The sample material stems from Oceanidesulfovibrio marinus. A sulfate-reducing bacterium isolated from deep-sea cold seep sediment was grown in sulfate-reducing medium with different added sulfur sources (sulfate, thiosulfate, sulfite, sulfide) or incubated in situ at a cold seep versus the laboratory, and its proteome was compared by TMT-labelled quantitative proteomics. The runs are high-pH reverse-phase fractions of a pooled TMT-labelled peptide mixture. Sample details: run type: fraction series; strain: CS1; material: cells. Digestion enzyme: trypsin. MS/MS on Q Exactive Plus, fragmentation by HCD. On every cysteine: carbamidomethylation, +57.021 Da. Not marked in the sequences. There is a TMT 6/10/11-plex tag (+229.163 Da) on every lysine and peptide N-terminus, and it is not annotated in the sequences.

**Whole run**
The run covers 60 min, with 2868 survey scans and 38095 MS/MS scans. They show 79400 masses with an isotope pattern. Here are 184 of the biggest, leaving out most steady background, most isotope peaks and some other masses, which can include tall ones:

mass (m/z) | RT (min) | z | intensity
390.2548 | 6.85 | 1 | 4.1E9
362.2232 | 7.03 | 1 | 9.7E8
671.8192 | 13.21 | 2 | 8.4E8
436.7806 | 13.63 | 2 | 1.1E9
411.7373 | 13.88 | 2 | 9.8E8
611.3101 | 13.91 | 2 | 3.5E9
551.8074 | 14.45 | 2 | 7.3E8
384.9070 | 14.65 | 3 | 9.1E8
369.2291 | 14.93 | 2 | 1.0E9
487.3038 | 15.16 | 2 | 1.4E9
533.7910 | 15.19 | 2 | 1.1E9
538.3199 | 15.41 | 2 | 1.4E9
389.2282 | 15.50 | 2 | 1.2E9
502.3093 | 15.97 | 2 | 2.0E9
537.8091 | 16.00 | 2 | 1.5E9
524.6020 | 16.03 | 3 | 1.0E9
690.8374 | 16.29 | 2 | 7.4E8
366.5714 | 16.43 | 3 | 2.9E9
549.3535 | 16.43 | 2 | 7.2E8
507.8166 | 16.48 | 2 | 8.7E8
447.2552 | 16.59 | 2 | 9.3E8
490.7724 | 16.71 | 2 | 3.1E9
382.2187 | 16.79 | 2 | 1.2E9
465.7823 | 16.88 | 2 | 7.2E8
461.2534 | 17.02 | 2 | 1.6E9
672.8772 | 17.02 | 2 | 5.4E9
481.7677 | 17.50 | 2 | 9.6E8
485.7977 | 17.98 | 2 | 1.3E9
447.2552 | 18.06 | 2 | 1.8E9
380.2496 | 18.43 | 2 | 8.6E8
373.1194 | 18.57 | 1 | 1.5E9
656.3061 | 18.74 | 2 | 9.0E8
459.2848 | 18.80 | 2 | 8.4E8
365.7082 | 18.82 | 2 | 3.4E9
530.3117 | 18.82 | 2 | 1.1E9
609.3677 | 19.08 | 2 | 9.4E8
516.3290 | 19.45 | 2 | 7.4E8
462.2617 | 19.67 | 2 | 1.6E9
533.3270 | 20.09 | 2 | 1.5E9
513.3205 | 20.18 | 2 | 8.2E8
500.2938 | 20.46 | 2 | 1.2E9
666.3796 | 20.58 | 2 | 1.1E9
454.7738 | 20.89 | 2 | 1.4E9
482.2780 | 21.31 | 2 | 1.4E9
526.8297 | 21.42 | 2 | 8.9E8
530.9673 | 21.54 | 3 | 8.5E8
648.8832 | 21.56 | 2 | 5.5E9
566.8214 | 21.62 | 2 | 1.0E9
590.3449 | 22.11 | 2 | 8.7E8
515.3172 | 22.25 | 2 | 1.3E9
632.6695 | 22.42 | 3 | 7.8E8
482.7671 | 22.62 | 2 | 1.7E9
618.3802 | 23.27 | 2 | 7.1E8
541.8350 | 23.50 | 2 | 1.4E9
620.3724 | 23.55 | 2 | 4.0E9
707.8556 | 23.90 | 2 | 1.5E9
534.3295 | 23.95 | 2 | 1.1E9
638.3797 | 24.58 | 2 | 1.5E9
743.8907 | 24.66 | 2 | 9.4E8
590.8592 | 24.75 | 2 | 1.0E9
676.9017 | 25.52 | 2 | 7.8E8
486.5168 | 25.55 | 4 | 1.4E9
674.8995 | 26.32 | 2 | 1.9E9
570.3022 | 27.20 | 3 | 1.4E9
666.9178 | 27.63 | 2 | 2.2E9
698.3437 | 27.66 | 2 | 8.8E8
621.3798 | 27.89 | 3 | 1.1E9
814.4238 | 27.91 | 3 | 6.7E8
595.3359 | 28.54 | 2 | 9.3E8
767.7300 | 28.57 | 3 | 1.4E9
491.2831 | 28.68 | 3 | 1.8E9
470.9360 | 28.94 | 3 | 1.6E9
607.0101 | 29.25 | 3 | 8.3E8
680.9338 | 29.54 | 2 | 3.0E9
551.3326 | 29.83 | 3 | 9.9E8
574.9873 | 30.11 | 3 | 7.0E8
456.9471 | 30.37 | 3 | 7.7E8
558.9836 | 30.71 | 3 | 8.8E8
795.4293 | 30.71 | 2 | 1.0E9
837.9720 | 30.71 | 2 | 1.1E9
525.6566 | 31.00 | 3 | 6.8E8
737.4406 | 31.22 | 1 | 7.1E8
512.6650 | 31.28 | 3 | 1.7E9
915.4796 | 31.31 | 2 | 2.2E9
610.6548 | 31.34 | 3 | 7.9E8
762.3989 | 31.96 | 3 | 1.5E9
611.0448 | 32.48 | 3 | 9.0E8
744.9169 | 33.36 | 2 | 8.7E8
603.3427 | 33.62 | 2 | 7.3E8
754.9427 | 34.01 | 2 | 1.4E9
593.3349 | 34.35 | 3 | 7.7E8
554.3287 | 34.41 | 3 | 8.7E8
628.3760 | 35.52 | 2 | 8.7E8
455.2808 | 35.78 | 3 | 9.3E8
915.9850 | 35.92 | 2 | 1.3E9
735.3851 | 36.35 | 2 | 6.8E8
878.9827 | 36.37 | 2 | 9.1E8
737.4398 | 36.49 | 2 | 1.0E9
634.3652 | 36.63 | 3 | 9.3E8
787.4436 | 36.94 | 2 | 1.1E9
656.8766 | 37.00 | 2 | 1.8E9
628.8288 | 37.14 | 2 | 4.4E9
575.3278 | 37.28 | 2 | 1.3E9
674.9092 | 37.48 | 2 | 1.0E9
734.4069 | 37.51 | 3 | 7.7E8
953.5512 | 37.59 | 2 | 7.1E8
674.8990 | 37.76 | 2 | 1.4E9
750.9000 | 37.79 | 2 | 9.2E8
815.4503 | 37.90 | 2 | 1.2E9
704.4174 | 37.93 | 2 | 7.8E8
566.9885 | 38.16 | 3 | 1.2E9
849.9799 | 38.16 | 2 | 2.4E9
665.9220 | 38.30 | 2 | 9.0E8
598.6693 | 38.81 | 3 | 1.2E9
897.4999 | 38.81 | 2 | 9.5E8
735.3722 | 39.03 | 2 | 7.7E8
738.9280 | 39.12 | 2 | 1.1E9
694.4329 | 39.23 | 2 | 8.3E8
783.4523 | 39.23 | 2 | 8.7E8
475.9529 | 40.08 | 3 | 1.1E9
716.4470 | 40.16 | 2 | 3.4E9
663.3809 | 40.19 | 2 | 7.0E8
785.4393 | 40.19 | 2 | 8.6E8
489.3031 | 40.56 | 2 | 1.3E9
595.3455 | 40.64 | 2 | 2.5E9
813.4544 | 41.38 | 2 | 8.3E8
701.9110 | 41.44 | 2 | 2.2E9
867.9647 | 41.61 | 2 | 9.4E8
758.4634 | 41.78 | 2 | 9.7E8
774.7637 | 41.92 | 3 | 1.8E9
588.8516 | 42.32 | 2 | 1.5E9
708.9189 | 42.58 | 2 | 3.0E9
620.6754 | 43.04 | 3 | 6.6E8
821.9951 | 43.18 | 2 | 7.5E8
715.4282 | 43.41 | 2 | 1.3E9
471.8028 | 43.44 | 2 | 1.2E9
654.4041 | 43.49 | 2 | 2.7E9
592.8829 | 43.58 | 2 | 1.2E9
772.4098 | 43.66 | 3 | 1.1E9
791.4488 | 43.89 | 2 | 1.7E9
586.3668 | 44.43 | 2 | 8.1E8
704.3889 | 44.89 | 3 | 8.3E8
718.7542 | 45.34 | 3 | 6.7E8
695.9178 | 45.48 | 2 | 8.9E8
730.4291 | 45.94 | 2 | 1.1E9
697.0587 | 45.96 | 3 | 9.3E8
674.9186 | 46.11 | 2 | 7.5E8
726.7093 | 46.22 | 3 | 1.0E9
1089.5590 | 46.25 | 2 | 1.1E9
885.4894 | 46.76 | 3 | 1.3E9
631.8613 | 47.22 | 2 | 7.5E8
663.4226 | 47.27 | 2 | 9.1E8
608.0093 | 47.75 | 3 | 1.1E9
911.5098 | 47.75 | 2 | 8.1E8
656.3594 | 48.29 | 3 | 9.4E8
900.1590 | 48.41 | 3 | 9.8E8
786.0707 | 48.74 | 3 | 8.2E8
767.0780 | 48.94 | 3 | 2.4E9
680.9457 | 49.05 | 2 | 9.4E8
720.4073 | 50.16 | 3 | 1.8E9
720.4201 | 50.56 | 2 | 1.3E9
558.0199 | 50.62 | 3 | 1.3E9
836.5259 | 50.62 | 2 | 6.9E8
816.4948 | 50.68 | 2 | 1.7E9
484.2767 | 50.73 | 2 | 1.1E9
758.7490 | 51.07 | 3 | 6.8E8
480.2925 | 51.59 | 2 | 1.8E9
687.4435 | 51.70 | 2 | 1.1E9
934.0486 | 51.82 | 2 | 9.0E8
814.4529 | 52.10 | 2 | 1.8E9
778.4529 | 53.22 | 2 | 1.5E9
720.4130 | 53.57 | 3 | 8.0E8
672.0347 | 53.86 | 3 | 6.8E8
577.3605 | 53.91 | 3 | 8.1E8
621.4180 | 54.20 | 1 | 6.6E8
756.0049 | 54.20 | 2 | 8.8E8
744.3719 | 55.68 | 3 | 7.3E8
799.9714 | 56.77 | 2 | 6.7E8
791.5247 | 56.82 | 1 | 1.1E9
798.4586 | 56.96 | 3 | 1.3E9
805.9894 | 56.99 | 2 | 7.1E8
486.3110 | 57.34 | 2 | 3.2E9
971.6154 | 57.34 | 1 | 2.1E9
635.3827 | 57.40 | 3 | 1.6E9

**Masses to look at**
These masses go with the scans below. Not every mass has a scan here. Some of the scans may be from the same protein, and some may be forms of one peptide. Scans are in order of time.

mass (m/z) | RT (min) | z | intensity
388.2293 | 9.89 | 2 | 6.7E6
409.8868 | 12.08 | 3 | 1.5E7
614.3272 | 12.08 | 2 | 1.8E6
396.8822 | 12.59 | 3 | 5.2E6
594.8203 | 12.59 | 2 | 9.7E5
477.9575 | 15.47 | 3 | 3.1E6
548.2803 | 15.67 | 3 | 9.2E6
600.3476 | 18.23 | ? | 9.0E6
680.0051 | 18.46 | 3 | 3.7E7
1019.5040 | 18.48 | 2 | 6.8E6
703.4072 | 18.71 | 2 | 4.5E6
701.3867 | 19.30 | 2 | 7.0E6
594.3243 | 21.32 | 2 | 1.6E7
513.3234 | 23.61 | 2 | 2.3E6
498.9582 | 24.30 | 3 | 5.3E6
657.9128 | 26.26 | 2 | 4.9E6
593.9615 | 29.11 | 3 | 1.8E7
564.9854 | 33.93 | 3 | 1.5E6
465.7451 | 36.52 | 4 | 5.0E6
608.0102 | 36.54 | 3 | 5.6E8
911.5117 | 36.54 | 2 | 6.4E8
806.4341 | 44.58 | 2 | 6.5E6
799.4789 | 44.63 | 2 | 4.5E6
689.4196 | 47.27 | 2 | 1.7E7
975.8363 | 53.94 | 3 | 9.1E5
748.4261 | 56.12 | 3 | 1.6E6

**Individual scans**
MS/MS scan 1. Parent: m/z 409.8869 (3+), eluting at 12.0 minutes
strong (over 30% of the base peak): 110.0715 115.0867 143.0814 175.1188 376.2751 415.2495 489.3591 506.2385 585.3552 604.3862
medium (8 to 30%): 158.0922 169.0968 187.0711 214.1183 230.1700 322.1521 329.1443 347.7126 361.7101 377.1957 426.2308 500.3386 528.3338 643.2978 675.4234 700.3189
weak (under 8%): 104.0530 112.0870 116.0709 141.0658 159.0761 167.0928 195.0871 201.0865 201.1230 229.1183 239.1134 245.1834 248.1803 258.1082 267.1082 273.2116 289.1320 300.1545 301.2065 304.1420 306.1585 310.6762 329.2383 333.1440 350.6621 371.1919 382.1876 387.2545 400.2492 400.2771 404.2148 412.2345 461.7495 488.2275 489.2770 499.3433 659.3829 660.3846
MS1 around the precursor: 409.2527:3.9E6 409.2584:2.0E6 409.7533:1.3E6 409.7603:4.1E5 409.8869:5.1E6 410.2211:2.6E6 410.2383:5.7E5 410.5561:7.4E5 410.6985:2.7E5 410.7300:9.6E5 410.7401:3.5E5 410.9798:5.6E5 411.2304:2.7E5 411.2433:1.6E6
Peptide: ANLGHEAMR
P(correct): 99%
Close rivals: n/a
Protein: HDOD domain-containing protein (E8L03_10705, A0ABX6NGG7)
Ions assigned: 104.0530 -> imm. M | 110.0715 -> imm. H | 112.0870 -> imm. R-NH3 | 158.0922 -> y1-NH3 | 167.0928 -> int. GH-CO | 175.1188 -> y1 | 195.0871 -> int. GH | 201.0865 -> int. EA | 230.1700 -> cleaved tag | 239.1134 -> int. HE-CO | 267.1082 -> int. HE | 273.2116 -> a1 | 289.1320 -> y2-NH3 | 301.2065 -> b1 | 306.1585 -> y2 | 322.1521 -> y5(2+) | 350.6621 -> y6(2+) | 361.7101 -> b5(2+) | 377.1957 -> y3 | 387.2545 -> a2 | 404.2148 -> prec-NH3(3+) | 415.2495 -> b2 | 426.2308 -> b6(2+) | 461.7495 -> b7(2+) | 488.2275 -> y4-H2O | 500.3386 -> a3 | 506.2385 -> y4 | 528.3338 -> b3 | 585.3552 -> b4 | 643.2978 -> y5 | 700.3189 -> y6

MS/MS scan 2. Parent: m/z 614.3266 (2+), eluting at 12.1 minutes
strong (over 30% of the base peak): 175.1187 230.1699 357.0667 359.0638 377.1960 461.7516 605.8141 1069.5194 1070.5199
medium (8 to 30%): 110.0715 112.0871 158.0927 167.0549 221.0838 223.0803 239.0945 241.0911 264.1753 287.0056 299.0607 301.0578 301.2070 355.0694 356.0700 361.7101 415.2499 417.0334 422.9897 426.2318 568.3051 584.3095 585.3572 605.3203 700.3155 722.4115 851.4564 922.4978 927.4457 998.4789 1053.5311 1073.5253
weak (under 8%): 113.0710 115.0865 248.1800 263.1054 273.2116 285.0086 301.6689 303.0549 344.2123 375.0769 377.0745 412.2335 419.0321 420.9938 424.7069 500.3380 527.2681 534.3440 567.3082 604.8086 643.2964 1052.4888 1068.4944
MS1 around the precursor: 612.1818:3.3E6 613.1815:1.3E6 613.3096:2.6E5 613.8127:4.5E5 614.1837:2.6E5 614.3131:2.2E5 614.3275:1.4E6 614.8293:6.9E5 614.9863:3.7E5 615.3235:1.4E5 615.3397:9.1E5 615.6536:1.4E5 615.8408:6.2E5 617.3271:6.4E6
The same neutral mass as scan 1, in a different charge state and at about the same time. The peaks in common include that scan's b4, b5(2+), b6(2+), b7(2+), y1, y3, y5 and y6.
Peptide: ANLGHEAMR
P(correct): 99%
Close rivals: n/a
Protein: HDOD domain-containing protein (E8L03_10705, A0ABX6NGG7)
Ions assigned: 110.0715 -> imm. H | 112.0871 -> imm. R-NH3 | 158.0927 -> y1-NH3 | 175.1187 -> y1 | 230.1699 -> cleaved tag | 273.2116 -> a1 | 301.2070 -> b1 | 361.7101 -> b5(2+) | 377.1960 -> y3 | 415.2499 -> b2 | 426.2318 -> b6(2+) | 461.7516 -> b7(2+) | 500.3380 -> a3 | 527.2681 -> b8(2+) | 585.3572 -> b4 | 605.3203 -> prec-H2O(2+) | 605.8141 -> prec-NH3(2+) | 643.2964 -> y5 | 700.3155 -> y6 | 722.4115 -> b5 | 851.4564 -> b6 | 922.4978 -> b7 | 927.4457 -> y8 | 1053.5311 -> b8

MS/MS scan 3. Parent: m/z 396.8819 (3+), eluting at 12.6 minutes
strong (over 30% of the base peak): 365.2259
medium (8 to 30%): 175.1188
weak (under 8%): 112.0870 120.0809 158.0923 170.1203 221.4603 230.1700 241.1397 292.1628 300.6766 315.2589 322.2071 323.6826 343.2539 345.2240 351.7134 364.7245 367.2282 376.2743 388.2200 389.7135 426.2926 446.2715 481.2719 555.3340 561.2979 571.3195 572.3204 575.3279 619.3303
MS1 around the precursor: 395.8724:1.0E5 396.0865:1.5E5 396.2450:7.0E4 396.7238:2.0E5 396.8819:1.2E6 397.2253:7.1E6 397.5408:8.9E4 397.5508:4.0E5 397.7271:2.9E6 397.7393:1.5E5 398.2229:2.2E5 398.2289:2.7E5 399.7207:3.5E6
Peptide: HNFDTAVR
P(correct): 99%
Close rivals: n/a
Protein: Tetratricopeptide repeat protein (DQK91_17545, A0A6P1ZC57)
Ions assigned: 112.0870 -> imm. R-NH3 | 120.0809 -> imm. F | 158.0923 -> y1-NH3 | 175.1188 -> y1 | 230.1700 -> cleaved tag | 241.1397 -> b2(2+) | 345.2240 -> y3 | 367.2282 -> b1 | 446.2715 -> y4 | 481.2719 -> b2 | 561.2979 -> y5

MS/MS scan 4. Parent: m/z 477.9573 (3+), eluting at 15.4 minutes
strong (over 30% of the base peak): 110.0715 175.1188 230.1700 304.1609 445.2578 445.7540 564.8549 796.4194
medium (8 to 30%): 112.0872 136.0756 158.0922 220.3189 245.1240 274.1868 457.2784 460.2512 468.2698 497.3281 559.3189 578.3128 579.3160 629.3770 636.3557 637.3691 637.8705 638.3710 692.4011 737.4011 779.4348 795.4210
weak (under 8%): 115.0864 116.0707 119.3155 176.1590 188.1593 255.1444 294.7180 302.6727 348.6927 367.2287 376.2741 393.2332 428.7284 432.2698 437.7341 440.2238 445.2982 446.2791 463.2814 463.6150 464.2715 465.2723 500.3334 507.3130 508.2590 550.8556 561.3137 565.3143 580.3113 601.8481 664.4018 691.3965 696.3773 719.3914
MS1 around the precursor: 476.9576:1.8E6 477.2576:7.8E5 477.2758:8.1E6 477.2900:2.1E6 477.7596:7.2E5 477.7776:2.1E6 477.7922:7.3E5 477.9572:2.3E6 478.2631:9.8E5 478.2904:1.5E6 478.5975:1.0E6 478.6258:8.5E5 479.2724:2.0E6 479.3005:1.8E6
Peptide: TTPLKEER
P(correct): 35%
Close rivals: n/a
Protein: LysR family transcriptional regulator (DQK91_00480, A0A6P1ZPF6), if the peptide is right
Ions assigned: 112.0872 -> imm. R-NH3 | 158.0922 -> y1-NH3 | 175.1188 -> y1 | 230.1700 -> cleaved tag | 304.1609 -> y2 | 432.2698 -> b2 | 500.3334 -> b5(2+) | 564.8549 -> b6(2+) | 629.3770 -> b7(2+)
Likely interfering peptide: YTAATHVGEVR (3+, m/z 478.26): 274.1868 -> y2 | 460.2512 -> y4 | 559.3189 -> y5 | 565.3143 -> b3 | 636.3557 -> b4 | 696.3773 -> y6 | 737.4011 -> b5

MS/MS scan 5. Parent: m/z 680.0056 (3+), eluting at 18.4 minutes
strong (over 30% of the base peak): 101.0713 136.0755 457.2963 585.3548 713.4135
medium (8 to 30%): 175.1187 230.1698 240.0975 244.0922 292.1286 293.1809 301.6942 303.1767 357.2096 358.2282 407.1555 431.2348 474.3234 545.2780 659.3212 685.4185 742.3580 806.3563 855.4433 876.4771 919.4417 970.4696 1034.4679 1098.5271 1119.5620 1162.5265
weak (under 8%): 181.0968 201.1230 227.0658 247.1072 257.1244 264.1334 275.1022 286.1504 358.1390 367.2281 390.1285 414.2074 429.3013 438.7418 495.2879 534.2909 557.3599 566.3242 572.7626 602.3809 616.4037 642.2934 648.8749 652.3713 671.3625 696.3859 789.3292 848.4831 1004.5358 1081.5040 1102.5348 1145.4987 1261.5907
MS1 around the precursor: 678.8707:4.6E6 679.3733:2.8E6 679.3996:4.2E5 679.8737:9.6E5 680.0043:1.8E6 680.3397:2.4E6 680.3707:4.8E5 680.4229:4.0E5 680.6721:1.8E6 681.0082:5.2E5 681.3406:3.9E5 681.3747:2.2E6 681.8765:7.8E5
Peptide: GAVQQYQDIM[Oxidation]NNQQR
P(correct): 99%
Close rivals: n/a
Protein: OmpH family outer membrane protein (E8L03_09855, A0ABX6NF63)
Ions assigned: 101.0713 -> imm. Q | 136.0755 -> imm. Y | 175.1187 -> y1 | 230.1698 -> cleaved tag | 244.0922 -> int. QD | 257.1244 -> int. QQ | 264.1334 -> int. QY-CO | 286.1504 -> y2-NH3 | 292.1286 -> int. QY | 303.1767 -> y2 | 358.2282 -> b2 | 407.1555 -> int. YQD | 414.2074 -> y3-NH3 | 429.3013 -> a3 | 431.2348 -> y3 | 457.2963 -> b3 | 545.2780 -> y4 | 557.3599 -> a4 | 572.7626 -> y9-H2O(2+) | 585.3548 -> b4 | 642.2934 -> y5-NH3 | 659.3212 -> y5 | 685.4185 -> a5 | 696.3859 -> b5-NH3 | 713.4135 -> b5 | 742.3580 -> y6-CH4SO | 789.3292 -> y6-NH3 | 806.3563 -> y6 | 848.4831 -> a6 | 855.4433 -> y7-CH4SO | 876.4771 -> b6 | 919.4417 -> y7 | 970.4696 -> y8-CH4SO | 1004.5358 -> b7 | 1034.4679 -> y8 | 1098.5271 -> y9-CH4SO | 1102.5348 -> b8-NH3 | 1119.5620 -> b8 | 1145.4987 -> y9-NH3 | 1162.5265 -> y9 | 1261.5907 -> y10-CH4SO

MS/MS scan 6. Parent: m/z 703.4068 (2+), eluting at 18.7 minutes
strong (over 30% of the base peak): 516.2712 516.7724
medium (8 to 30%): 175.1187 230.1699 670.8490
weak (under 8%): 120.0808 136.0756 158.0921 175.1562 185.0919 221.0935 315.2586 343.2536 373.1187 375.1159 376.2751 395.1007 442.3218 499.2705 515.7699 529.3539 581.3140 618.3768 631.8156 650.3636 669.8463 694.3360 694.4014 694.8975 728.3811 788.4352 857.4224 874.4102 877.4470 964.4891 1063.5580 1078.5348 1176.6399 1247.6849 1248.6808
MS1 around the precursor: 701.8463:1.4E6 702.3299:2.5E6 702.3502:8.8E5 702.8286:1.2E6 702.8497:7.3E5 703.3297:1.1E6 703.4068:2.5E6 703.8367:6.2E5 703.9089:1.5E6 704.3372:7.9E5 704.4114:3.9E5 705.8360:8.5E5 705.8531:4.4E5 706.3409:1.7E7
Peptide: IVSGSDNQK
P(correct): 90%
Close rivals: n/a
Protein: ATP-dependent protease ATPase subunit HslU (hslU, A0A6P1ZLK7)
Ions assigned: 230.1699 -> cleaved tag | 315.2586 -> a1 | 343.2536 -> b1 | 376.2751 -> y1 | 442.3218 -> b2 | 529.3539 -> b3 | 618.3768 -> y3 | 694.4014 -> prec-H2O(2+) | 694.8975 -> prec-NH3(2+) | 788.4352 -> b6 | 964.4891 -> y7 | 1063.5580 -> y8

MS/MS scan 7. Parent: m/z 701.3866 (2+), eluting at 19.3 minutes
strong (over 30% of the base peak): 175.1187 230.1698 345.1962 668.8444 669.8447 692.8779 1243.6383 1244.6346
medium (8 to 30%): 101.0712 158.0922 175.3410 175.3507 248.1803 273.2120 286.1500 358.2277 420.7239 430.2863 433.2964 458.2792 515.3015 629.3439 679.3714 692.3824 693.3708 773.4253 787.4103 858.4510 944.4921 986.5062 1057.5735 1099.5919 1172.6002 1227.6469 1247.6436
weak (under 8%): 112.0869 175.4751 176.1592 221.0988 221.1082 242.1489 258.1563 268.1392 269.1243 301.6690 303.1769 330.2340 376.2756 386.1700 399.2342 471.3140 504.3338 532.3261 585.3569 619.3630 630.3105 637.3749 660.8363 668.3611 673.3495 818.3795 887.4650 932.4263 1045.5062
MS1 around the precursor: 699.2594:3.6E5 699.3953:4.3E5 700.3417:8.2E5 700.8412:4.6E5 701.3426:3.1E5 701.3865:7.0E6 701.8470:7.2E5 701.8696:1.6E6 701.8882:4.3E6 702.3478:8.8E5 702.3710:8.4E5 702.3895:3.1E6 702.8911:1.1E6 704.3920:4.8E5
Peptide: DLGNGTAQLQR
P(correct): 99%
Close rivals: n/a
Protein: Tetratricopeptide repeat protein (DQK91_17545, A0A6P1ZC57)
Ions assigned: 101.0712 -> imm. Q | 112.0869 -> imm. R-NH3 | 158.0922 -> y1-NH3 | 175.1187 -> y1 | 230.1698 -> cleaved tag | 242.1489 -> int. QL | 286.1500 -> y2-NH3 | 303.1769 -> y2 | 345.1962 -> b1 | 399.2342 -> y3-NH3 | 430.2863 -> a2 | 458.2792 -> b2 | 515.3015 -> b3 | 629.3439 -> b4 | 668.3611 -> b5-H2O | 692.3824 -> prec-H2O(2+) | 692.8779 -> prec-NH3(2+) | 773.4253 -> y7 | 787.4103 -> b6 | 858.4510 -> b7 | 887.4650 -> y8 | 944.4921 -> y9 | 986.5062 -> b8 | 1057.5735 -> y10 | 1099.5919 -> b9 | 1227.6469 -> b10

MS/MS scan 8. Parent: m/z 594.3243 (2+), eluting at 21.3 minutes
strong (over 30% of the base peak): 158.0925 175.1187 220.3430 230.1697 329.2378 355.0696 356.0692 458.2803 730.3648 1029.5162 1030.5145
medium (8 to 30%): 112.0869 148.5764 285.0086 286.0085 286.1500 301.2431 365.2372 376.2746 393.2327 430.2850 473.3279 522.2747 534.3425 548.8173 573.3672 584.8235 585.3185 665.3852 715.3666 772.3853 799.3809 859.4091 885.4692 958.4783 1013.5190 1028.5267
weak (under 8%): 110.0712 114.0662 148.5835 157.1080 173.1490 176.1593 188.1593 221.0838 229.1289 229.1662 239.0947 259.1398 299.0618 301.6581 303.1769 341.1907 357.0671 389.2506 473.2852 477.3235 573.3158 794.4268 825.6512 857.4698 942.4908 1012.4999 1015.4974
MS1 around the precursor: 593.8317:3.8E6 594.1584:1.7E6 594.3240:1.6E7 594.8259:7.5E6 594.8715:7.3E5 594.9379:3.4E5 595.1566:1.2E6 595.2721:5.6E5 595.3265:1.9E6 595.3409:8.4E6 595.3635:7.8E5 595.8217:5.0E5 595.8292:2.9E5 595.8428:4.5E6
Peptide: VEPCGLGAR
P(correct): 99%
Close rivals: n/a
Protein: aminomethyltransferase (gcvT, A0ABX6NC04)
Ions assigned: 112.0869 -> imm. R-NH3 | 157.1080 -> y1-H2O | 158.0925 -> y1-NH3 | 175.1187 -> y1 | 229.1289 -> y2-NH3 | 230.1697 -> cleaved tag | 286.1500 -> y3-NH3 | 301.2431 -> a1 | 303.1769 -> y3 | 329.2378 -> b1 | 430.2850 -> a2 | 458.2803 -> b2 | 473.2852 -> y5 | 585.3185 -> prec-H2O(2+) | 715.3666 -> b4 | 730.3648 -> y7 | 772.3853 -> b5 | 857.4698 -> a6 | 859.4091 -> y8 | 885.4692 -> b6 | 942.4908 -> b7 | 1013.5190 -> b8

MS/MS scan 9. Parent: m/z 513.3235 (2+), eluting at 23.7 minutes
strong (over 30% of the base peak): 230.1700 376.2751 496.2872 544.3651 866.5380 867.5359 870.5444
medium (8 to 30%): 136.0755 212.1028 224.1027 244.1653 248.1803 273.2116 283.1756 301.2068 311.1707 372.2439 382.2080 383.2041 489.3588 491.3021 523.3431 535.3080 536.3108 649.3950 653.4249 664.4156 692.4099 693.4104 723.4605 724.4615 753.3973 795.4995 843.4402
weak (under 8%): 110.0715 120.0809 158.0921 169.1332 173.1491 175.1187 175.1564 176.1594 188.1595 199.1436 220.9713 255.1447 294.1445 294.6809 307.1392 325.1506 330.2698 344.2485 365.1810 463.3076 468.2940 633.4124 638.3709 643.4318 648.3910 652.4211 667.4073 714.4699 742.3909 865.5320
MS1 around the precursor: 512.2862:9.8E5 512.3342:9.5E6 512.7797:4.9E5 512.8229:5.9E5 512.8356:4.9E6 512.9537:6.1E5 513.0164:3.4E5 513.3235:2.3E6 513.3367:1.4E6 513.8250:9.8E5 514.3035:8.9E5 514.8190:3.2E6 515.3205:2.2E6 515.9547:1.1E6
Peptide: no confident match

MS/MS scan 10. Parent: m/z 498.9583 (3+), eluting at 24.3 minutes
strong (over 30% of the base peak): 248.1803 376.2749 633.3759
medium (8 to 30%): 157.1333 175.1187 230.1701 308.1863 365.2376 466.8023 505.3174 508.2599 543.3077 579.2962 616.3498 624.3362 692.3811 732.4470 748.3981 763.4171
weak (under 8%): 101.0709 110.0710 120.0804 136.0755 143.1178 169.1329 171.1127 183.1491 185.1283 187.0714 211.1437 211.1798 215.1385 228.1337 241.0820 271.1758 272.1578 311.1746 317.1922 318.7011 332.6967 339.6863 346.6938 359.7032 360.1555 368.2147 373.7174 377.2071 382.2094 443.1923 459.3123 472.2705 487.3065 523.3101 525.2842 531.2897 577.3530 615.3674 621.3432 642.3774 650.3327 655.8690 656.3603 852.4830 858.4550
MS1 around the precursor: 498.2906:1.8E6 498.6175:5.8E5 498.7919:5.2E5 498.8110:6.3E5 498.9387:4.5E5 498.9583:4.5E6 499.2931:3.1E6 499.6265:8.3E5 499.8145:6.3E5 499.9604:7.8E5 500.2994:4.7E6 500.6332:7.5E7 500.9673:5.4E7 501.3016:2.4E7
Peptide: ALYDAVQEK
P(correct): 99%
Close rivals: n/a
Protein: OmpH family outer membrane protein (E8L03_09855, A0ABX6NF63)
Ions assigned: 101.0709 -> imm. Q | 136.0755 -> imm. Y | 230.1701 -> cleaved tag | 308.1863 -> y3-H2O(2+) | 317.1922 -> y3(2+) | 376.2749 -> y1 | 487.3065 -> y2-H2O | 505.3174 -> y2 | 577.3530 -> b3 | 615.3674 -> y3-H2O | 616.3498 -> y3-NH3 | 633.3759 -> y3 | 692.3811 -> b4 | 732.4470 -> y4 | 763.4171 -> b5

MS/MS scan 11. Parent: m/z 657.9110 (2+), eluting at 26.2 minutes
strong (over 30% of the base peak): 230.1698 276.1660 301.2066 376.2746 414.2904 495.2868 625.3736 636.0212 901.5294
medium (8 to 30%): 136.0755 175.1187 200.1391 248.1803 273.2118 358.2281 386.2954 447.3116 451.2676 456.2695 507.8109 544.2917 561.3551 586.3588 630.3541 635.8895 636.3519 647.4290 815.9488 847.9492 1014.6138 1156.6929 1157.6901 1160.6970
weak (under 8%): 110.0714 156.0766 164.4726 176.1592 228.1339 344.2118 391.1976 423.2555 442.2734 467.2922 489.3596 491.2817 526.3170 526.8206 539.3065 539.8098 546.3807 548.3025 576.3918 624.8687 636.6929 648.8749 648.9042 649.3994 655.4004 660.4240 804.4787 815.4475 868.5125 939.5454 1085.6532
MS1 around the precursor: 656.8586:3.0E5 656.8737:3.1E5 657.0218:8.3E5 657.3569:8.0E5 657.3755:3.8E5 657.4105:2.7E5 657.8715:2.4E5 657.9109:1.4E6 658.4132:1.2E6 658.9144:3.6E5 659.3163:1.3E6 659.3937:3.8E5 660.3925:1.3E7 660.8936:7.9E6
Peptide: ALPLWEK
P(correct): 80%
Close rivals: n/a
Protein: aminomethyltransferase (gcvT, A0ABX6NC04), if the peptide is right
Ions assigned: 230.1698 -> cleaved tag | 273.2118 -> a1 | 301.2066 -> b1 | 376.2746 -> y1 | 386.2954 -> a2 | 414.2904 -> b2 | 451.2676 -> y5(2+) | 507.8109 -> y6(2+) | 648.9042 -> prec-H2O(2+) | 649.3994 -> prec-NH3(2+) | 804.4787 -> y4 | 901.5294 -> y5 | 939.5454 -> b6 | 1014.6138 -> y6

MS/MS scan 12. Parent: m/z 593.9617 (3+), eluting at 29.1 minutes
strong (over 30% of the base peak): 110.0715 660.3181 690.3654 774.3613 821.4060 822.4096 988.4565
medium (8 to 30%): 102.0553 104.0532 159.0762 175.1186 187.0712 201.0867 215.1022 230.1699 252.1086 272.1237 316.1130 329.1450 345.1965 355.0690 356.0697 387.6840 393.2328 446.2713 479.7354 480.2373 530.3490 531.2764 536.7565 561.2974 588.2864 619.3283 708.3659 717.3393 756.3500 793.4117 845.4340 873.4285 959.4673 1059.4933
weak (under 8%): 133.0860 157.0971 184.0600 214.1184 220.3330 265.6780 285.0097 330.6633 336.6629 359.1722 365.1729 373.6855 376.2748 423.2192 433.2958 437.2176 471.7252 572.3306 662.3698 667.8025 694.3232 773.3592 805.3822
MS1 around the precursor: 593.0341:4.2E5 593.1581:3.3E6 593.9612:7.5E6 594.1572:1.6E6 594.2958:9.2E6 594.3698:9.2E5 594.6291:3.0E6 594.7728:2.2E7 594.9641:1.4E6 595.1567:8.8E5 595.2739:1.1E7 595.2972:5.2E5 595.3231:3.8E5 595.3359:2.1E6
Compared with scan 3, this peptide measures about 591.24 Da heavier. The peaks in common include that scan's y1, y4 and y5. Shifted by that mass, divided by the ion's charge: scan 3's b2(2+) to 536.7565 (b7(2+) here).
Peptide: YPEAMHNFDTAVR
P(correct): 99%
Close rivals: n/a
Protein: Tetratricopeptide repeat protein (DQK91_17545, A0A6P1ZC57)
Ions assigned: 102.0553 -> imm. E | 104.0532 -> imm. M | 110.0715 -> imm. H | 175.1186 -> y1 | 201.0867 -> int. EA | 230.1699 -> cleaved tag | 252.1086 -> int. HN | 393.2328 -> b1 | 446.2713 -> y4 | 471.7252 -> y8-NH3(2+) | 479.7354 -> b6(2+) | 480.2373 -> y8(2+) | 536.7565 -> b7(2+) | 561.2974 -> y5 | 588.2864 -> prec-NH3(3+) | 619.3283 -> b3 | 662.3698 -> a4 | 667.8025 -> b9(2+) | 690.3654 -> b4 | 694.3232 -> y12(2+) | 708.3659 -> y6 | 793.4117 -> a5 | 805.3822 -> y7-NH3 | 821.4060 -> b5 | 822.4096 -> y7 | 959.4673 -> y8

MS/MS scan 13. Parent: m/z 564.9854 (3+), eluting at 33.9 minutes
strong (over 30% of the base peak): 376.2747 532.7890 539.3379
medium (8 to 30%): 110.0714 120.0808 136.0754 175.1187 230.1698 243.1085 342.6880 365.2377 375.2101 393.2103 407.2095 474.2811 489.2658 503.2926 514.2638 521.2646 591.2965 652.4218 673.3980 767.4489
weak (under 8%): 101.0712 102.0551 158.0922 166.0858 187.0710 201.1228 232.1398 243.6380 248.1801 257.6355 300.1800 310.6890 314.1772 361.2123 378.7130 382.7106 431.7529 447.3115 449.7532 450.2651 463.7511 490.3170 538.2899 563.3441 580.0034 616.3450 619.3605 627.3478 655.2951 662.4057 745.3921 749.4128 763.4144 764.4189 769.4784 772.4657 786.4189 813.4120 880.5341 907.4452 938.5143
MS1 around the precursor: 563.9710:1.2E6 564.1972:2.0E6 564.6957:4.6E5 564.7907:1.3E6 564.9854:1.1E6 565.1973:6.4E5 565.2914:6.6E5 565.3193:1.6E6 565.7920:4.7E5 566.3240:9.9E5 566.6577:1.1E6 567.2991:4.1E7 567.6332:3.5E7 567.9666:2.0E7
Peptide: M[Oxidation]HLGEIDLYK
P(correct): 90%
Close rivals: MH[Oxidation]LGEIDLYK (prob. 5%)
Protein: Tetratricopeptide repeat protein (DQK91_17545, A0A6P1ZC57)
Ions assigned (top candidate): 102.0551 -> imm. E | 110.0714 -> imm. H | 136.0754 -> imm. Y | 230.1698 -> cleaved tag | 257.6355 -> b2(2+) | 314.1772 -> b3(2+) | 342.6880 -> b4(2+) | 376.2747 -> y1 | 407.2095 -> b5(2+) | 450.2651 -> b2-CH4SO | 463.7511 -> b6(2+) | 514.2638 -> b2 | 521.2646 -> b7(2+) | 539.3379 -> y2 | 627.3478 -> b3 | 652.4218 -> y3 | 749.4128 -> b5-CH4SO | 767.4489 -> y4 | 813.4120 -> b5 | 880.5341 -> y5

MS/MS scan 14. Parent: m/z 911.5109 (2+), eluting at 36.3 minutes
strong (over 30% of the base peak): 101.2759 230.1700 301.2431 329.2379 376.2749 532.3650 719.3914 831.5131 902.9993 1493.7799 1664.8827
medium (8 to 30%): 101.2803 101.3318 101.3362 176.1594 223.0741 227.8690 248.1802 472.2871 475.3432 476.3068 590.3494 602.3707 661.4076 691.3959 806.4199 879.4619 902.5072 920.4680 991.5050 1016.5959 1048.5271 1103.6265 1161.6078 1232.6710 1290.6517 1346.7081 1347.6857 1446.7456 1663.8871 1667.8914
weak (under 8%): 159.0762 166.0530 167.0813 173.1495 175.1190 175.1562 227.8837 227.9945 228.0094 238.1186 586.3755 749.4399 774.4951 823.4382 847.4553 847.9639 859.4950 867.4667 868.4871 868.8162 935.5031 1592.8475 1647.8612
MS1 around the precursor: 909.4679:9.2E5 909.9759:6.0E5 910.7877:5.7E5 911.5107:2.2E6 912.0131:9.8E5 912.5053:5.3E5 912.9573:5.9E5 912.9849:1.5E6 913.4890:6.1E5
Peptide: VFNESNAGLEGVK
P(correct): 99%
Close rivals: n/a
Protein: OmpH family outer membrane protein (E8L03_09855, A0ABX6NF63)
Ions assigned: 230.1700 -> cleaved tag | 301.2431 -> a1 | 329.2379 -> b1 | 376.2749 -> y1 | 475.3432 -> y2 | 476.3068 -> b2 | 532.3650 -> y3 | 590.3494 -> b3 | 661.4076 -> y4 | 691.3959 -> a4 | 719.3914 -> b4 | 774.4951 -> y5 | 806.4199 -> b5 | 831.5131 -> y6 | 902.5072 -> prec-H2O(2+) | 902.9993 -> prec-NH3(2+) | 920.4680 -> b6 | 991.5050 -> b7 | 1016.5959 -> y8 | 1048.5271 -> b8 | 1103.6265 -> y9 | 1161.6078 -> b9 | 1232.6710 -> y10 | 1290.6517 -> b10 | 1346.7081 -> y11 | 1446.7456 -> b12 | 1493.7799 -> y12

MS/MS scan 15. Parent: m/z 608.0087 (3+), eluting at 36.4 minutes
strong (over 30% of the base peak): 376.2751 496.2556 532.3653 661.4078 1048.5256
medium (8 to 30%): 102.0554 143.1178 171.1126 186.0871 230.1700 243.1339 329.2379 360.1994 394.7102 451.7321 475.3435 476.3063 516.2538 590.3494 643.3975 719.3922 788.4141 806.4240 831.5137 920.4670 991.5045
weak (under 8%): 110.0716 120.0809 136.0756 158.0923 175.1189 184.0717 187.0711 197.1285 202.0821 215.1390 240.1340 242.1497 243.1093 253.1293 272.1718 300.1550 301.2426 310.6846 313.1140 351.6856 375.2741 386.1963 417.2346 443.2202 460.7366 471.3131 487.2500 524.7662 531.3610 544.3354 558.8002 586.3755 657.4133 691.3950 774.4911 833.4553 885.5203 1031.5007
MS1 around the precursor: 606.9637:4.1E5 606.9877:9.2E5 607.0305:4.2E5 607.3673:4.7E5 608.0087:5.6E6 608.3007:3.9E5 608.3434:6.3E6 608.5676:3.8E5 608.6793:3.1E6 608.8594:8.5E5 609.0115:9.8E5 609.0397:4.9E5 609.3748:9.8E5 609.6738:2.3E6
The same neutral mass as scan 14, at another charge and at about the same time. Recurring here: that scan's b7, b8, y1, y2, y3, y4, y5 and y6.
Peptide: VFNESNAGLEGVK
P(correct): 99%
Close rivals: n/a
Protein: OmpH family outer membrane protein (E8L03_09855, A0ABX6NF63)
Ions assigned: 102.0554 -> imm. E | 120.0809 -> imm. F | 143.1178 -> int. GL-CO | 158.0923 -> int. NA-CO | 171.1126 -> int. GL | 184.0717 -> int. SN-H2O | 186.0871 -> int. NA | 187.0711 -> int. EG | 202.0821 -> int. SN | 215.1390 -> int. LE-CO | 230.1700 -> cleaved tag | 242.1497 -> int. AGL | 243.1093 -> int. NAG | 243.1339 -> int. LE | 300.1550 -> int. GLE | 301.2426 -> a1 | 329.2379 -> b1 | 376.2751 -> y1 | 475.3435 -> y2 | 476.3063 -> b2 | 532.3653 -> y3 | 590.3494 -> b3 | 643.3975 -> y4-H2O | 661.4078 -> y4 | 691.3950 -> a4 | 719.3922 -> b4 | 774.4911 -> y5 | 788.4141 -> b5-H2O | 806.4240 -> b5 | 831.5137 -> y6 | 885.5203 -> y7-NH3 | 920.4670 -> b6 | 991.5045 -> b7 | 1031.5007 -> b8-NH3 | 1048.5256 -> b8

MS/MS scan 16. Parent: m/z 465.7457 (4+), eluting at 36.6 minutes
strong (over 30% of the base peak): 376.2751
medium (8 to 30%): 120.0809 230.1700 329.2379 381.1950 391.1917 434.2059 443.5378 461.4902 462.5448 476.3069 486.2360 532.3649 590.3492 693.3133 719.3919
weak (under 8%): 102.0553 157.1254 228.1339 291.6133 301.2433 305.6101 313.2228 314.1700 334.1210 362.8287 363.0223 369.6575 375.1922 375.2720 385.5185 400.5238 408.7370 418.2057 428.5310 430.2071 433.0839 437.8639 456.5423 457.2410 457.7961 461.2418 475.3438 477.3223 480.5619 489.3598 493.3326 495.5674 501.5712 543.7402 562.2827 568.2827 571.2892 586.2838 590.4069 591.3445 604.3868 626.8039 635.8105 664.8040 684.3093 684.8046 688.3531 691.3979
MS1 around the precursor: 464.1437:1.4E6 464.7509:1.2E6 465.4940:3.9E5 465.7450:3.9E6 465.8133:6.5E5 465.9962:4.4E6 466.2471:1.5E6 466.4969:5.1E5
Against scan 14, the neutral mass is about 37.95 Da heavier. The peaks in common include scan 14's b1, b2, b3, b4, y1, y2 and y3.
Peptide: VFNESNAGLEGVK with a calcium ion in place of two protons (+37.947 Da) (unlocalised)
P(correct): 90%
Close rivals: n/a
Protein: OmpH family outer membrane protein (E8L03_09855, A0ABX6NF63)
Ions assigned: 102.0553 -> imm. E | 120.0809 -> imm. F | 230.1700 -> cleaved tag | 301.2433 -> a1 | 329.2379 -> b1 | 376.2751 -> y1 | 461.2418 -> prec-H2O(4+) | 461.4902 -> prec-NH3(4+) | 475.3438 -> y2 | 476.3069 -> b2 | 532.3649 -> y3 | 562.2827 -> y9-H2O(2+) | 571.2892 -> y9(2+) | 590.3492 -> b3 | 626.8039 -> y10-H2O(2+) | 635.8105 -> y10(2+) | 691.3979 -> a4 | 719.3919 -> b4

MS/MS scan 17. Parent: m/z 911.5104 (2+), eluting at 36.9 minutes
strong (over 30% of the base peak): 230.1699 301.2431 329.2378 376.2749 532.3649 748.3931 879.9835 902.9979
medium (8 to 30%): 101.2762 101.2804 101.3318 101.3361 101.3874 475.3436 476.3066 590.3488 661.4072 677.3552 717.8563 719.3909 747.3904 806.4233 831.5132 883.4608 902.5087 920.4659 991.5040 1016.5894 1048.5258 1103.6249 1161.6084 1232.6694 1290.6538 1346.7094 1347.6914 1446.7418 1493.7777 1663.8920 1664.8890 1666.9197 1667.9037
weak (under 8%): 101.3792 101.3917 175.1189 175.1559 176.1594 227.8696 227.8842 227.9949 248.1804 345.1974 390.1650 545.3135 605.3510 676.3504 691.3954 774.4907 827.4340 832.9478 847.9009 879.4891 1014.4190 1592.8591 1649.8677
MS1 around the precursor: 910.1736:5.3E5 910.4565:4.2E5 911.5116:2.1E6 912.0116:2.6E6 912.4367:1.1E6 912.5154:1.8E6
The same precursor as scan 14. The peaks in common include that scan's y4, y5, y6, y8, y9, y10, y11 and y12.
Peptide: VFNESNAGLEGVK
P(correct): 99%
Close rivals: n/a
Protein: OmpH family outer membrane protein (E8L03_09855, A0ABX6NF63)
Ions assigned: 230.1699 -> cleaved tag | 301.2431 -> a1 | 329.2378 -> b1 | 376.2749 -> y1 | 475.3436 -> y2 | 476.3066 -> b2 | 532.3649 -> y3 | 590.3488 -> b3 | 661.4072 -> y4 | 691.3954 -> a4 | 719.3909 -> b4 | 747.3904 -> y12(2+) | 774.4907 -> y5 | 806.4233 -> b5 | 831.5132 -> y6 | 902.5087 -> prec-H2O(2+) | 902.9979 -> prec-NH3(2+) | 920.4659 -> b6 | 991.5040 -> b7 | 1016.5894 -> y8 | 1048.5258 -> b8 | 1103.6249 -> y9 | 1161.6084 -> b9 | 1232.6694 -> y10 | 1290.6538 -> b10 | 1346.7094 -> y11 | 1446.7418 -> b12 | 1493.7777 -> y12

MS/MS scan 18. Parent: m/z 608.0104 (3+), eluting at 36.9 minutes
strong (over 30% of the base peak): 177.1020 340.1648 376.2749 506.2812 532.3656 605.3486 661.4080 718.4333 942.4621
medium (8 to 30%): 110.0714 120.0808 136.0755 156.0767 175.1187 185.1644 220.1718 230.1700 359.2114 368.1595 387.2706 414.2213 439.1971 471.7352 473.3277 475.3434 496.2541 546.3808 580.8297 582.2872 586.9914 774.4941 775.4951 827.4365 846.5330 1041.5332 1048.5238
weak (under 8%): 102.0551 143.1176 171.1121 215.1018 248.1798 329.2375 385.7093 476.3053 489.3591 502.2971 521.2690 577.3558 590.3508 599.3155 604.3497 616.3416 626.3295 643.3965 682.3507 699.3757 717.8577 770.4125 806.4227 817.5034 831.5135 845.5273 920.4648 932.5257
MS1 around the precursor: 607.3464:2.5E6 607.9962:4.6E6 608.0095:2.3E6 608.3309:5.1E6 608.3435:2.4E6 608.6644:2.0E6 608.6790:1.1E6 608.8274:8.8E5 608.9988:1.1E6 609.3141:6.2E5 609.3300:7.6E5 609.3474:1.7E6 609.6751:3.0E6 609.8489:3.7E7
Same neutral mass as scan 14, in a different charge state. Recurring here: scan 14's b6, b8, y1, y2, y3, y4, y5 and y6.
Peptide: VFNESNAGLEGVK
P(correct): 99%
Close rivals: n/a
Protein: OmpH family outer membrane protein (E8L03_09855, A0ABX6NF63)
Ions assigned: 102.0551 -> imm. E | 120.0808 -> imm. F | 230.1700 -> cleaved tag | 329.2375 -> b1 | 376.2749 -> y1 | 475.3434 -> y2 | 476.3053 -> b2 | 532.3656 -> y3 | 590.3508 -> b3 | 643.3965 -> y4-H2O | 661.4080 -> y4 | 774.4941 -> y5 | 806.4227 -> b5 | 831.5135 -> y6 | 920.4648 -> b6 | 1048.5238 -> b8

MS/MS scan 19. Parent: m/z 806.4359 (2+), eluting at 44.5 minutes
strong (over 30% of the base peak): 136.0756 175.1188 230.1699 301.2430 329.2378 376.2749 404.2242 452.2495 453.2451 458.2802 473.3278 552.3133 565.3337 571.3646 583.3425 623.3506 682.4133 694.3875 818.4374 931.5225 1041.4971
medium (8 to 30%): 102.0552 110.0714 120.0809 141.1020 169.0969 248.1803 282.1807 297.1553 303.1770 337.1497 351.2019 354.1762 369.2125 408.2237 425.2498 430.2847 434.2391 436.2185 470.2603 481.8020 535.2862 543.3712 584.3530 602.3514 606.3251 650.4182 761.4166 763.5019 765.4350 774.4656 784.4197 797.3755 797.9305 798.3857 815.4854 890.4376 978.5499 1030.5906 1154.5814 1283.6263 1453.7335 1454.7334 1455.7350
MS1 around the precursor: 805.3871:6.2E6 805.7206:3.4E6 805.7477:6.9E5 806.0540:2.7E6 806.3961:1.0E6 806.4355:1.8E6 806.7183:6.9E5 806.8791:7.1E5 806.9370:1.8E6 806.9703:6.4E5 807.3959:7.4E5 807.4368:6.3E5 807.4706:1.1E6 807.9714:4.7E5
Peptide: VELPFYTEGTAR
P(correct): 99%
Close rivals: n/a
Protein: aminomethyltransferase (gcvT, A0ABX6NC04)
Ions assigned: 102.0552 -> imm. E | 120.0809 -> imm. F | 136.0756 -> imm. Y | 175.1188 -> y1 | 230.1699 -> cleaved tag | 301.2430 -> a1 | 329.2378 -> b1 | 404.2242 -> y4 | 430.2847 -> a2 | 458.2802 -> b2 | 543.3712 -> a3 | 571.3646 -> b3 | 797.3755 -> y7 | 815.4854 -> b5 | 978.5499 -> b6 | 1041.4971 -> y9 | 1154.5814 -> y10 | 1283.6263 -> y11

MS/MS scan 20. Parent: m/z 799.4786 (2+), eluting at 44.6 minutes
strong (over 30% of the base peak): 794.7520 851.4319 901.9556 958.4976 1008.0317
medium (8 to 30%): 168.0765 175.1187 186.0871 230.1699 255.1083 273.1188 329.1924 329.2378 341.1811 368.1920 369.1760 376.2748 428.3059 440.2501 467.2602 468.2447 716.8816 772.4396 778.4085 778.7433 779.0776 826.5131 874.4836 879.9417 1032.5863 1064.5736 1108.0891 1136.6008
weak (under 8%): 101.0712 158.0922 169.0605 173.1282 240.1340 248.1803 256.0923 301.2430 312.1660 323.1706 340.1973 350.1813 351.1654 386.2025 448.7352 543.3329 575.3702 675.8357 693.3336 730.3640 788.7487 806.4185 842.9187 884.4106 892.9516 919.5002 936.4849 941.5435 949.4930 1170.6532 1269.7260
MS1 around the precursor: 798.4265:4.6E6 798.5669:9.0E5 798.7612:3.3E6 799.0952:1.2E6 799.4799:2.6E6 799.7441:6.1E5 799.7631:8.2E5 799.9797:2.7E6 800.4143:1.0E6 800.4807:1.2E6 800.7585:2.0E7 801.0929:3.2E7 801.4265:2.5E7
Peptide: VVTQN[Deamidated]LATLVPGR
P(correct): 70%
Close rivals: VVTQ[Deamidated]NLATLVPGR (prob. 5%)
Protein: aminomethyltransferase (gcvT, A0ABX6NC04), if the peptide is right
Ions assigned (top candidate): 101.0712 -> imm. Q | 158.0922 -> y1-NH3 | 175.1187 -> y1 | 230.1699 -> cleaved tag | 301.2430 -> a1 | 312.1660 -> y3-NH3 | 329.1924 -> y3 | 329.2378 -> b1 | 428.3059 -> b2 | 772.4396 -> b5 | 826.5131 -> y8 | 941.5435 -> y9 | 1170.6532 -> y11 | 1269.7260 -> y12

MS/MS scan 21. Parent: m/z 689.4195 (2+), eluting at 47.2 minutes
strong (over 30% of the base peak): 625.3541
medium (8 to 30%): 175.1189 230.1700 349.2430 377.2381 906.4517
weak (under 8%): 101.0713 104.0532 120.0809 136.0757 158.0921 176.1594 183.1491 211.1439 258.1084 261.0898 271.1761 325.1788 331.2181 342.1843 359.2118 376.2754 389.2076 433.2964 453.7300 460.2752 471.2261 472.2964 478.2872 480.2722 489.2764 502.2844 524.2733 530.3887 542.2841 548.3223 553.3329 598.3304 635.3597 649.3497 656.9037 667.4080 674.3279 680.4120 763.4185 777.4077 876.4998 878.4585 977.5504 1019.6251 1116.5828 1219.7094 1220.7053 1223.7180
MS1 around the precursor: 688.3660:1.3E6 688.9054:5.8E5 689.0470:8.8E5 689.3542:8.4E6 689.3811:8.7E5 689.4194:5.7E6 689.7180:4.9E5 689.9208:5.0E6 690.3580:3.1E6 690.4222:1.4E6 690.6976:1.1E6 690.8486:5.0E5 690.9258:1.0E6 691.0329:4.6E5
Peptide: ELYQITLLR
P(correct): 90%
Close rivals: n/a
Protein: HDOD domain-containing protein (E8L03_10705, A0ABX6NGG7)
Ions assigned: 101.0713 -> imm. Q | 136.0757 -> imm. Y | 158.0921 -> y1-NH3 | 175.1189 -> y1 | 230.1700 -> cleaved tag | 271.1761 -> y2-NH3 | 331.2181 -> a1 | 359.2118 -> b1 | 472.2964 -> b2 | 635.3597 -> b3 | 680.4120 -> prec-H2O(2+) | 763.4185 -> b4 | 876.4998 -> b5 | 977.5504 -> b6 | 1019.6251 -> y8

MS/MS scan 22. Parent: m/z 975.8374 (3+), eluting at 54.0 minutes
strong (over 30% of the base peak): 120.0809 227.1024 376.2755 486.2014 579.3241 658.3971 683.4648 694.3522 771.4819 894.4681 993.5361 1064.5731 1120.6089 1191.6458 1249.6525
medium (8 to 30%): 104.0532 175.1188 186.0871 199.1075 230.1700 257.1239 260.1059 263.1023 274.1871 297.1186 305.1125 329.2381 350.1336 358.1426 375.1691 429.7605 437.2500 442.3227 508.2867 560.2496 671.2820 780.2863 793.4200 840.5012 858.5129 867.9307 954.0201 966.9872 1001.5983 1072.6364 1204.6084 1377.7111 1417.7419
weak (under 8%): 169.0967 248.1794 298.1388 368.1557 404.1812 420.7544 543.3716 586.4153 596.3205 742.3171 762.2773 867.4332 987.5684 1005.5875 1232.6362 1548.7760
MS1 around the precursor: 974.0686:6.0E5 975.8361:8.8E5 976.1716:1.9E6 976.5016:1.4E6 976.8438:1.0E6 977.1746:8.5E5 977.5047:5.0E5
Peptide: VLTDLSFDAPEMQGQAVTVDAAYVR
P(correct): 99%
Close rivals: n/a
Protein: ATP-dependent protease ATPase subunit HslU (hslU, A0A6P1ZLK7)
Ions assigned: 104.0532 -> imm. M | 120.0809 -> imm. F | 169.0967 -> int. AP | 175.1188 -> y1 | 186.0871 -> int. QG | 199.1075 -> int. PE-CO | 227.1024 -> int. PE | 230.1700 -> cleaved tag | 257.1239 -> int. GQA | 260.1059 -> int. MQ | 263.1023 -> int. FD | 274.1871 -> y2 | 298.1388 -> int. APE | 329.2381 -> b1 | 350.1336 -> int. SFD | 358.1426 -> int. PEM | 437.2500 -> y3 | 442.3227 -> b2 | 486.2014 -> int. PEMQ | 508.2867 -> y4 | 543.3716 -> b3 | 579.3241 -> y5 | 658.3971 -> b4 | 671.2820 -> int. PEMQGQ | 694.3522 -> y6 | 771.4819 -> b5 | 793.4200 -> y7 | 840.5012 -> b6-H2O | 858.5129 -> b6 | 867.9307 -> y16(2+) | 894.4681 -> y8 | 987.5684 -> b7-H2O | 993.5361 -> y9 | 1005.5875 -> b7 | 1064.5731 -> y10 | 1120.6089 -> b8 | 1191.6458 -> b9 | 1232.6362 -> y12-NH3 | 1249.6525 -> y12 | 1377.7111 -> y13 | 1417.7419 -> b11 | 1548.7760 -> b12

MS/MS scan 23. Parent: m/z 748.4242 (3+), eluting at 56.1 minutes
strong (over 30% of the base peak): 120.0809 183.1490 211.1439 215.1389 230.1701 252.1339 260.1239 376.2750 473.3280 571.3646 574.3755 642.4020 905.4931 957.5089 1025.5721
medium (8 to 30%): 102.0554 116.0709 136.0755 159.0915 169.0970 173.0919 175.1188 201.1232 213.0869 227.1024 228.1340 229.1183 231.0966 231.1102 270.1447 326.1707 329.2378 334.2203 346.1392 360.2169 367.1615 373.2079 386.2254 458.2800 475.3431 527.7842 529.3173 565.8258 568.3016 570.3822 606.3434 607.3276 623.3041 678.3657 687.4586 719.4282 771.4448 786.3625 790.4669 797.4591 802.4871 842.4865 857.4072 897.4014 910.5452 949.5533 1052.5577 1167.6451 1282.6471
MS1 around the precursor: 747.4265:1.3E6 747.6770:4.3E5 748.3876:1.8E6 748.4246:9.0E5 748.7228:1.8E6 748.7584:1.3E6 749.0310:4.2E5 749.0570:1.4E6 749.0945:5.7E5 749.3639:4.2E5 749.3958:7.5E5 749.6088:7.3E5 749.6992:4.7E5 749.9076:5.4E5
Peptide: VELPEIDPATFDLTPK
P(correct): 99%
Close rivals: n/a
Protein: OmpH family outer membrane protein (E8L03_09855, A0ABX6NF63)
Ions assigned: 102.0554 -> imm. E | 120.0809 -> imm. F | 230.1701 -> cleaved tag | 252.1339 -> int. PAT-H2O | 270.1447 -> int. PAT | 326.1707 -> int. IDP | 329.2378 -> b1 | 376.2750 -> y1 | 458.2800 -> b2 | 473.3280 -> y2 | 571.3646 -> b3 | 574.3755 -> y3 | 623.3041 -> int. PEIDPA | 687.4586 -> y4 | 797.4591 -> b5 | 802.4871 -> y5 | 910.5452 -> b6 | 949.5533 -> y6 | 1025.5721 -> b7

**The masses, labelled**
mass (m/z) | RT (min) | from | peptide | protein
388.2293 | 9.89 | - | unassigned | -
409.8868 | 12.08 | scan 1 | ANLGHEAMR | HDOD domain-containing protein (A0ABX6NGG7)
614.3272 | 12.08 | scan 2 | ANLGHEAMR | HDOD domain-containing protein (A0ABX6NGG7)
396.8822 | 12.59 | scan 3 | HNFDTAVR | Tetratricopeptide repeat protein (A0A6P1ZC57)
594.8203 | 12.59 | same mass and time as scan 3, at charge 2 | HNFDTAVR | Tetratricopeptide repeat protein (A0A6P1ZC57)
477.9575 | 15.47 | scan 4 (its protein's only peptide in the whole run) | TTPLKEER (only a guess) | LysR family transcriptional regulator (A0A6P1ZPF6), if the peptide is right (rests on one peptide)
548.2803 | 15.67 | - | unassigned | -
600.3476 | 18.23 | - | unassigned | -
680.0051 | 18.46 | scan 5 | GAVQQYQDIM[Oxidation]NNQQR | OmpH family outer membrane protein (A0ABX6NF63)
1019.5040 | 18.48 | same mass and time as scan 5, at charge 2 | GAVQQYQDIM[Oxidation]NNQQR | OmpH family outer membrane protein (A0ABX6NF63)
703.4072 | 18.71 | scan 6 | IVSGSDNQK | hslU
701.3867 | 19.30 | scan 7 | DLGNGTAQLQR | Tetratricopeptide repeat protein (A0A6P1ZC57)
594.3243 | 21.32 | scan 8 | VEPCGLGAR | gcvT
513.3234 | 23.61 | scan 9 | unassigned | -
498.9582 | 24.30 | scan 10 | ALYDAVQEK | OmpH family outer membrane protein (A0ABX6NF63)
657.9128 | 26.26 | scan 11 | ALPLWEK (uncertain) | gcvT, if the peptide is right
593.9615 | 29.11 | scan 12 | YPEAMHNFDTAVR | Tetratricopeptide repeat protein (A0A6P1ZC57)
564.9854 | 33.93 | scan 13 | M[Oxidation]HLGEIDLYK (site uncertain) | Tetratricopeptide repeat protein (A0A6P1ZC57)
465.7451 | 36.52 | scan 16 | VFNESNAGLEGVK plus a calcium ion in place of two protons (+37.947 Da), site not determined | OmpH family outer membrane protein (A0ABX6NF63)
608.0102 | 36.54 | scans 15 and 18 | VFNESNAGLEGVK | OmpH family outer membrane protein (A0ABX6NF63)
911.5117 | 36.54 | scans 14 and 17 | VFNESNAGLEGVK | OmpH family outer membrane protein (A0ABX6NF63)
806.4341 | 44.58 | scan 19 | VELPFYTEGTAR | gcvT
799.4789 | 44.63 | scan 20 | VVTQN[Deamidated]LATLVPGR (uncertain) | gcvT, if the peptide is right
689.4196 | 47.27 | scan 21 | ELYQITLLR | HDOD domain-containing protein (A0ABX6NGG7)
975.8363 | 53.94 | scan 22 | VLTDLSFDAPEMQGQAVTVDAAYVR | hslU
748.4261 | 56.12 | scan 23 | VELPEIDPATFDLTPK | OmpH family outer membrane protein (A0ABX6NF63)

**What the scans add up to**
- Scans 1, 2 and 21: 2 peptides of HDOD domain-containing protein (E8L03_10705, A0ABX6NGG7). These scans cover residues 87-104 of its 423 residues.
- Scans 3, 7, 12 and 13: 4 peptides of Tetratricopeptide repeat protein (DQK91_17545, A0A6P1ZC57). These scans cover residues 27-37, 154-163 and 166-178 of its 473 residues.
- Scans 5, 10, 14, 15, 16, 17, 18 and 23: 4 peptides of OmpH family outer membrane protein (E8L03_09855, A0ABX6NF63). These scans cover residues 103-115, 148-171 and 216-231 of its 282 residues.
- Scans 6 and 22: 2 peptides of ATP-dependent protease ATPase subunit HslU (hslU, A0A6P1ZLK7). These scans cover residues 296-304 and 438-462 of its 479 residues.
- Scans 8 and 19: 2 peptides of aminomethyltransferase (gcvT, A0ABX6NC04). These scans cover residues 221-229 and 349-360 of its 364 residues. Scans 11 and 20 may belong here too.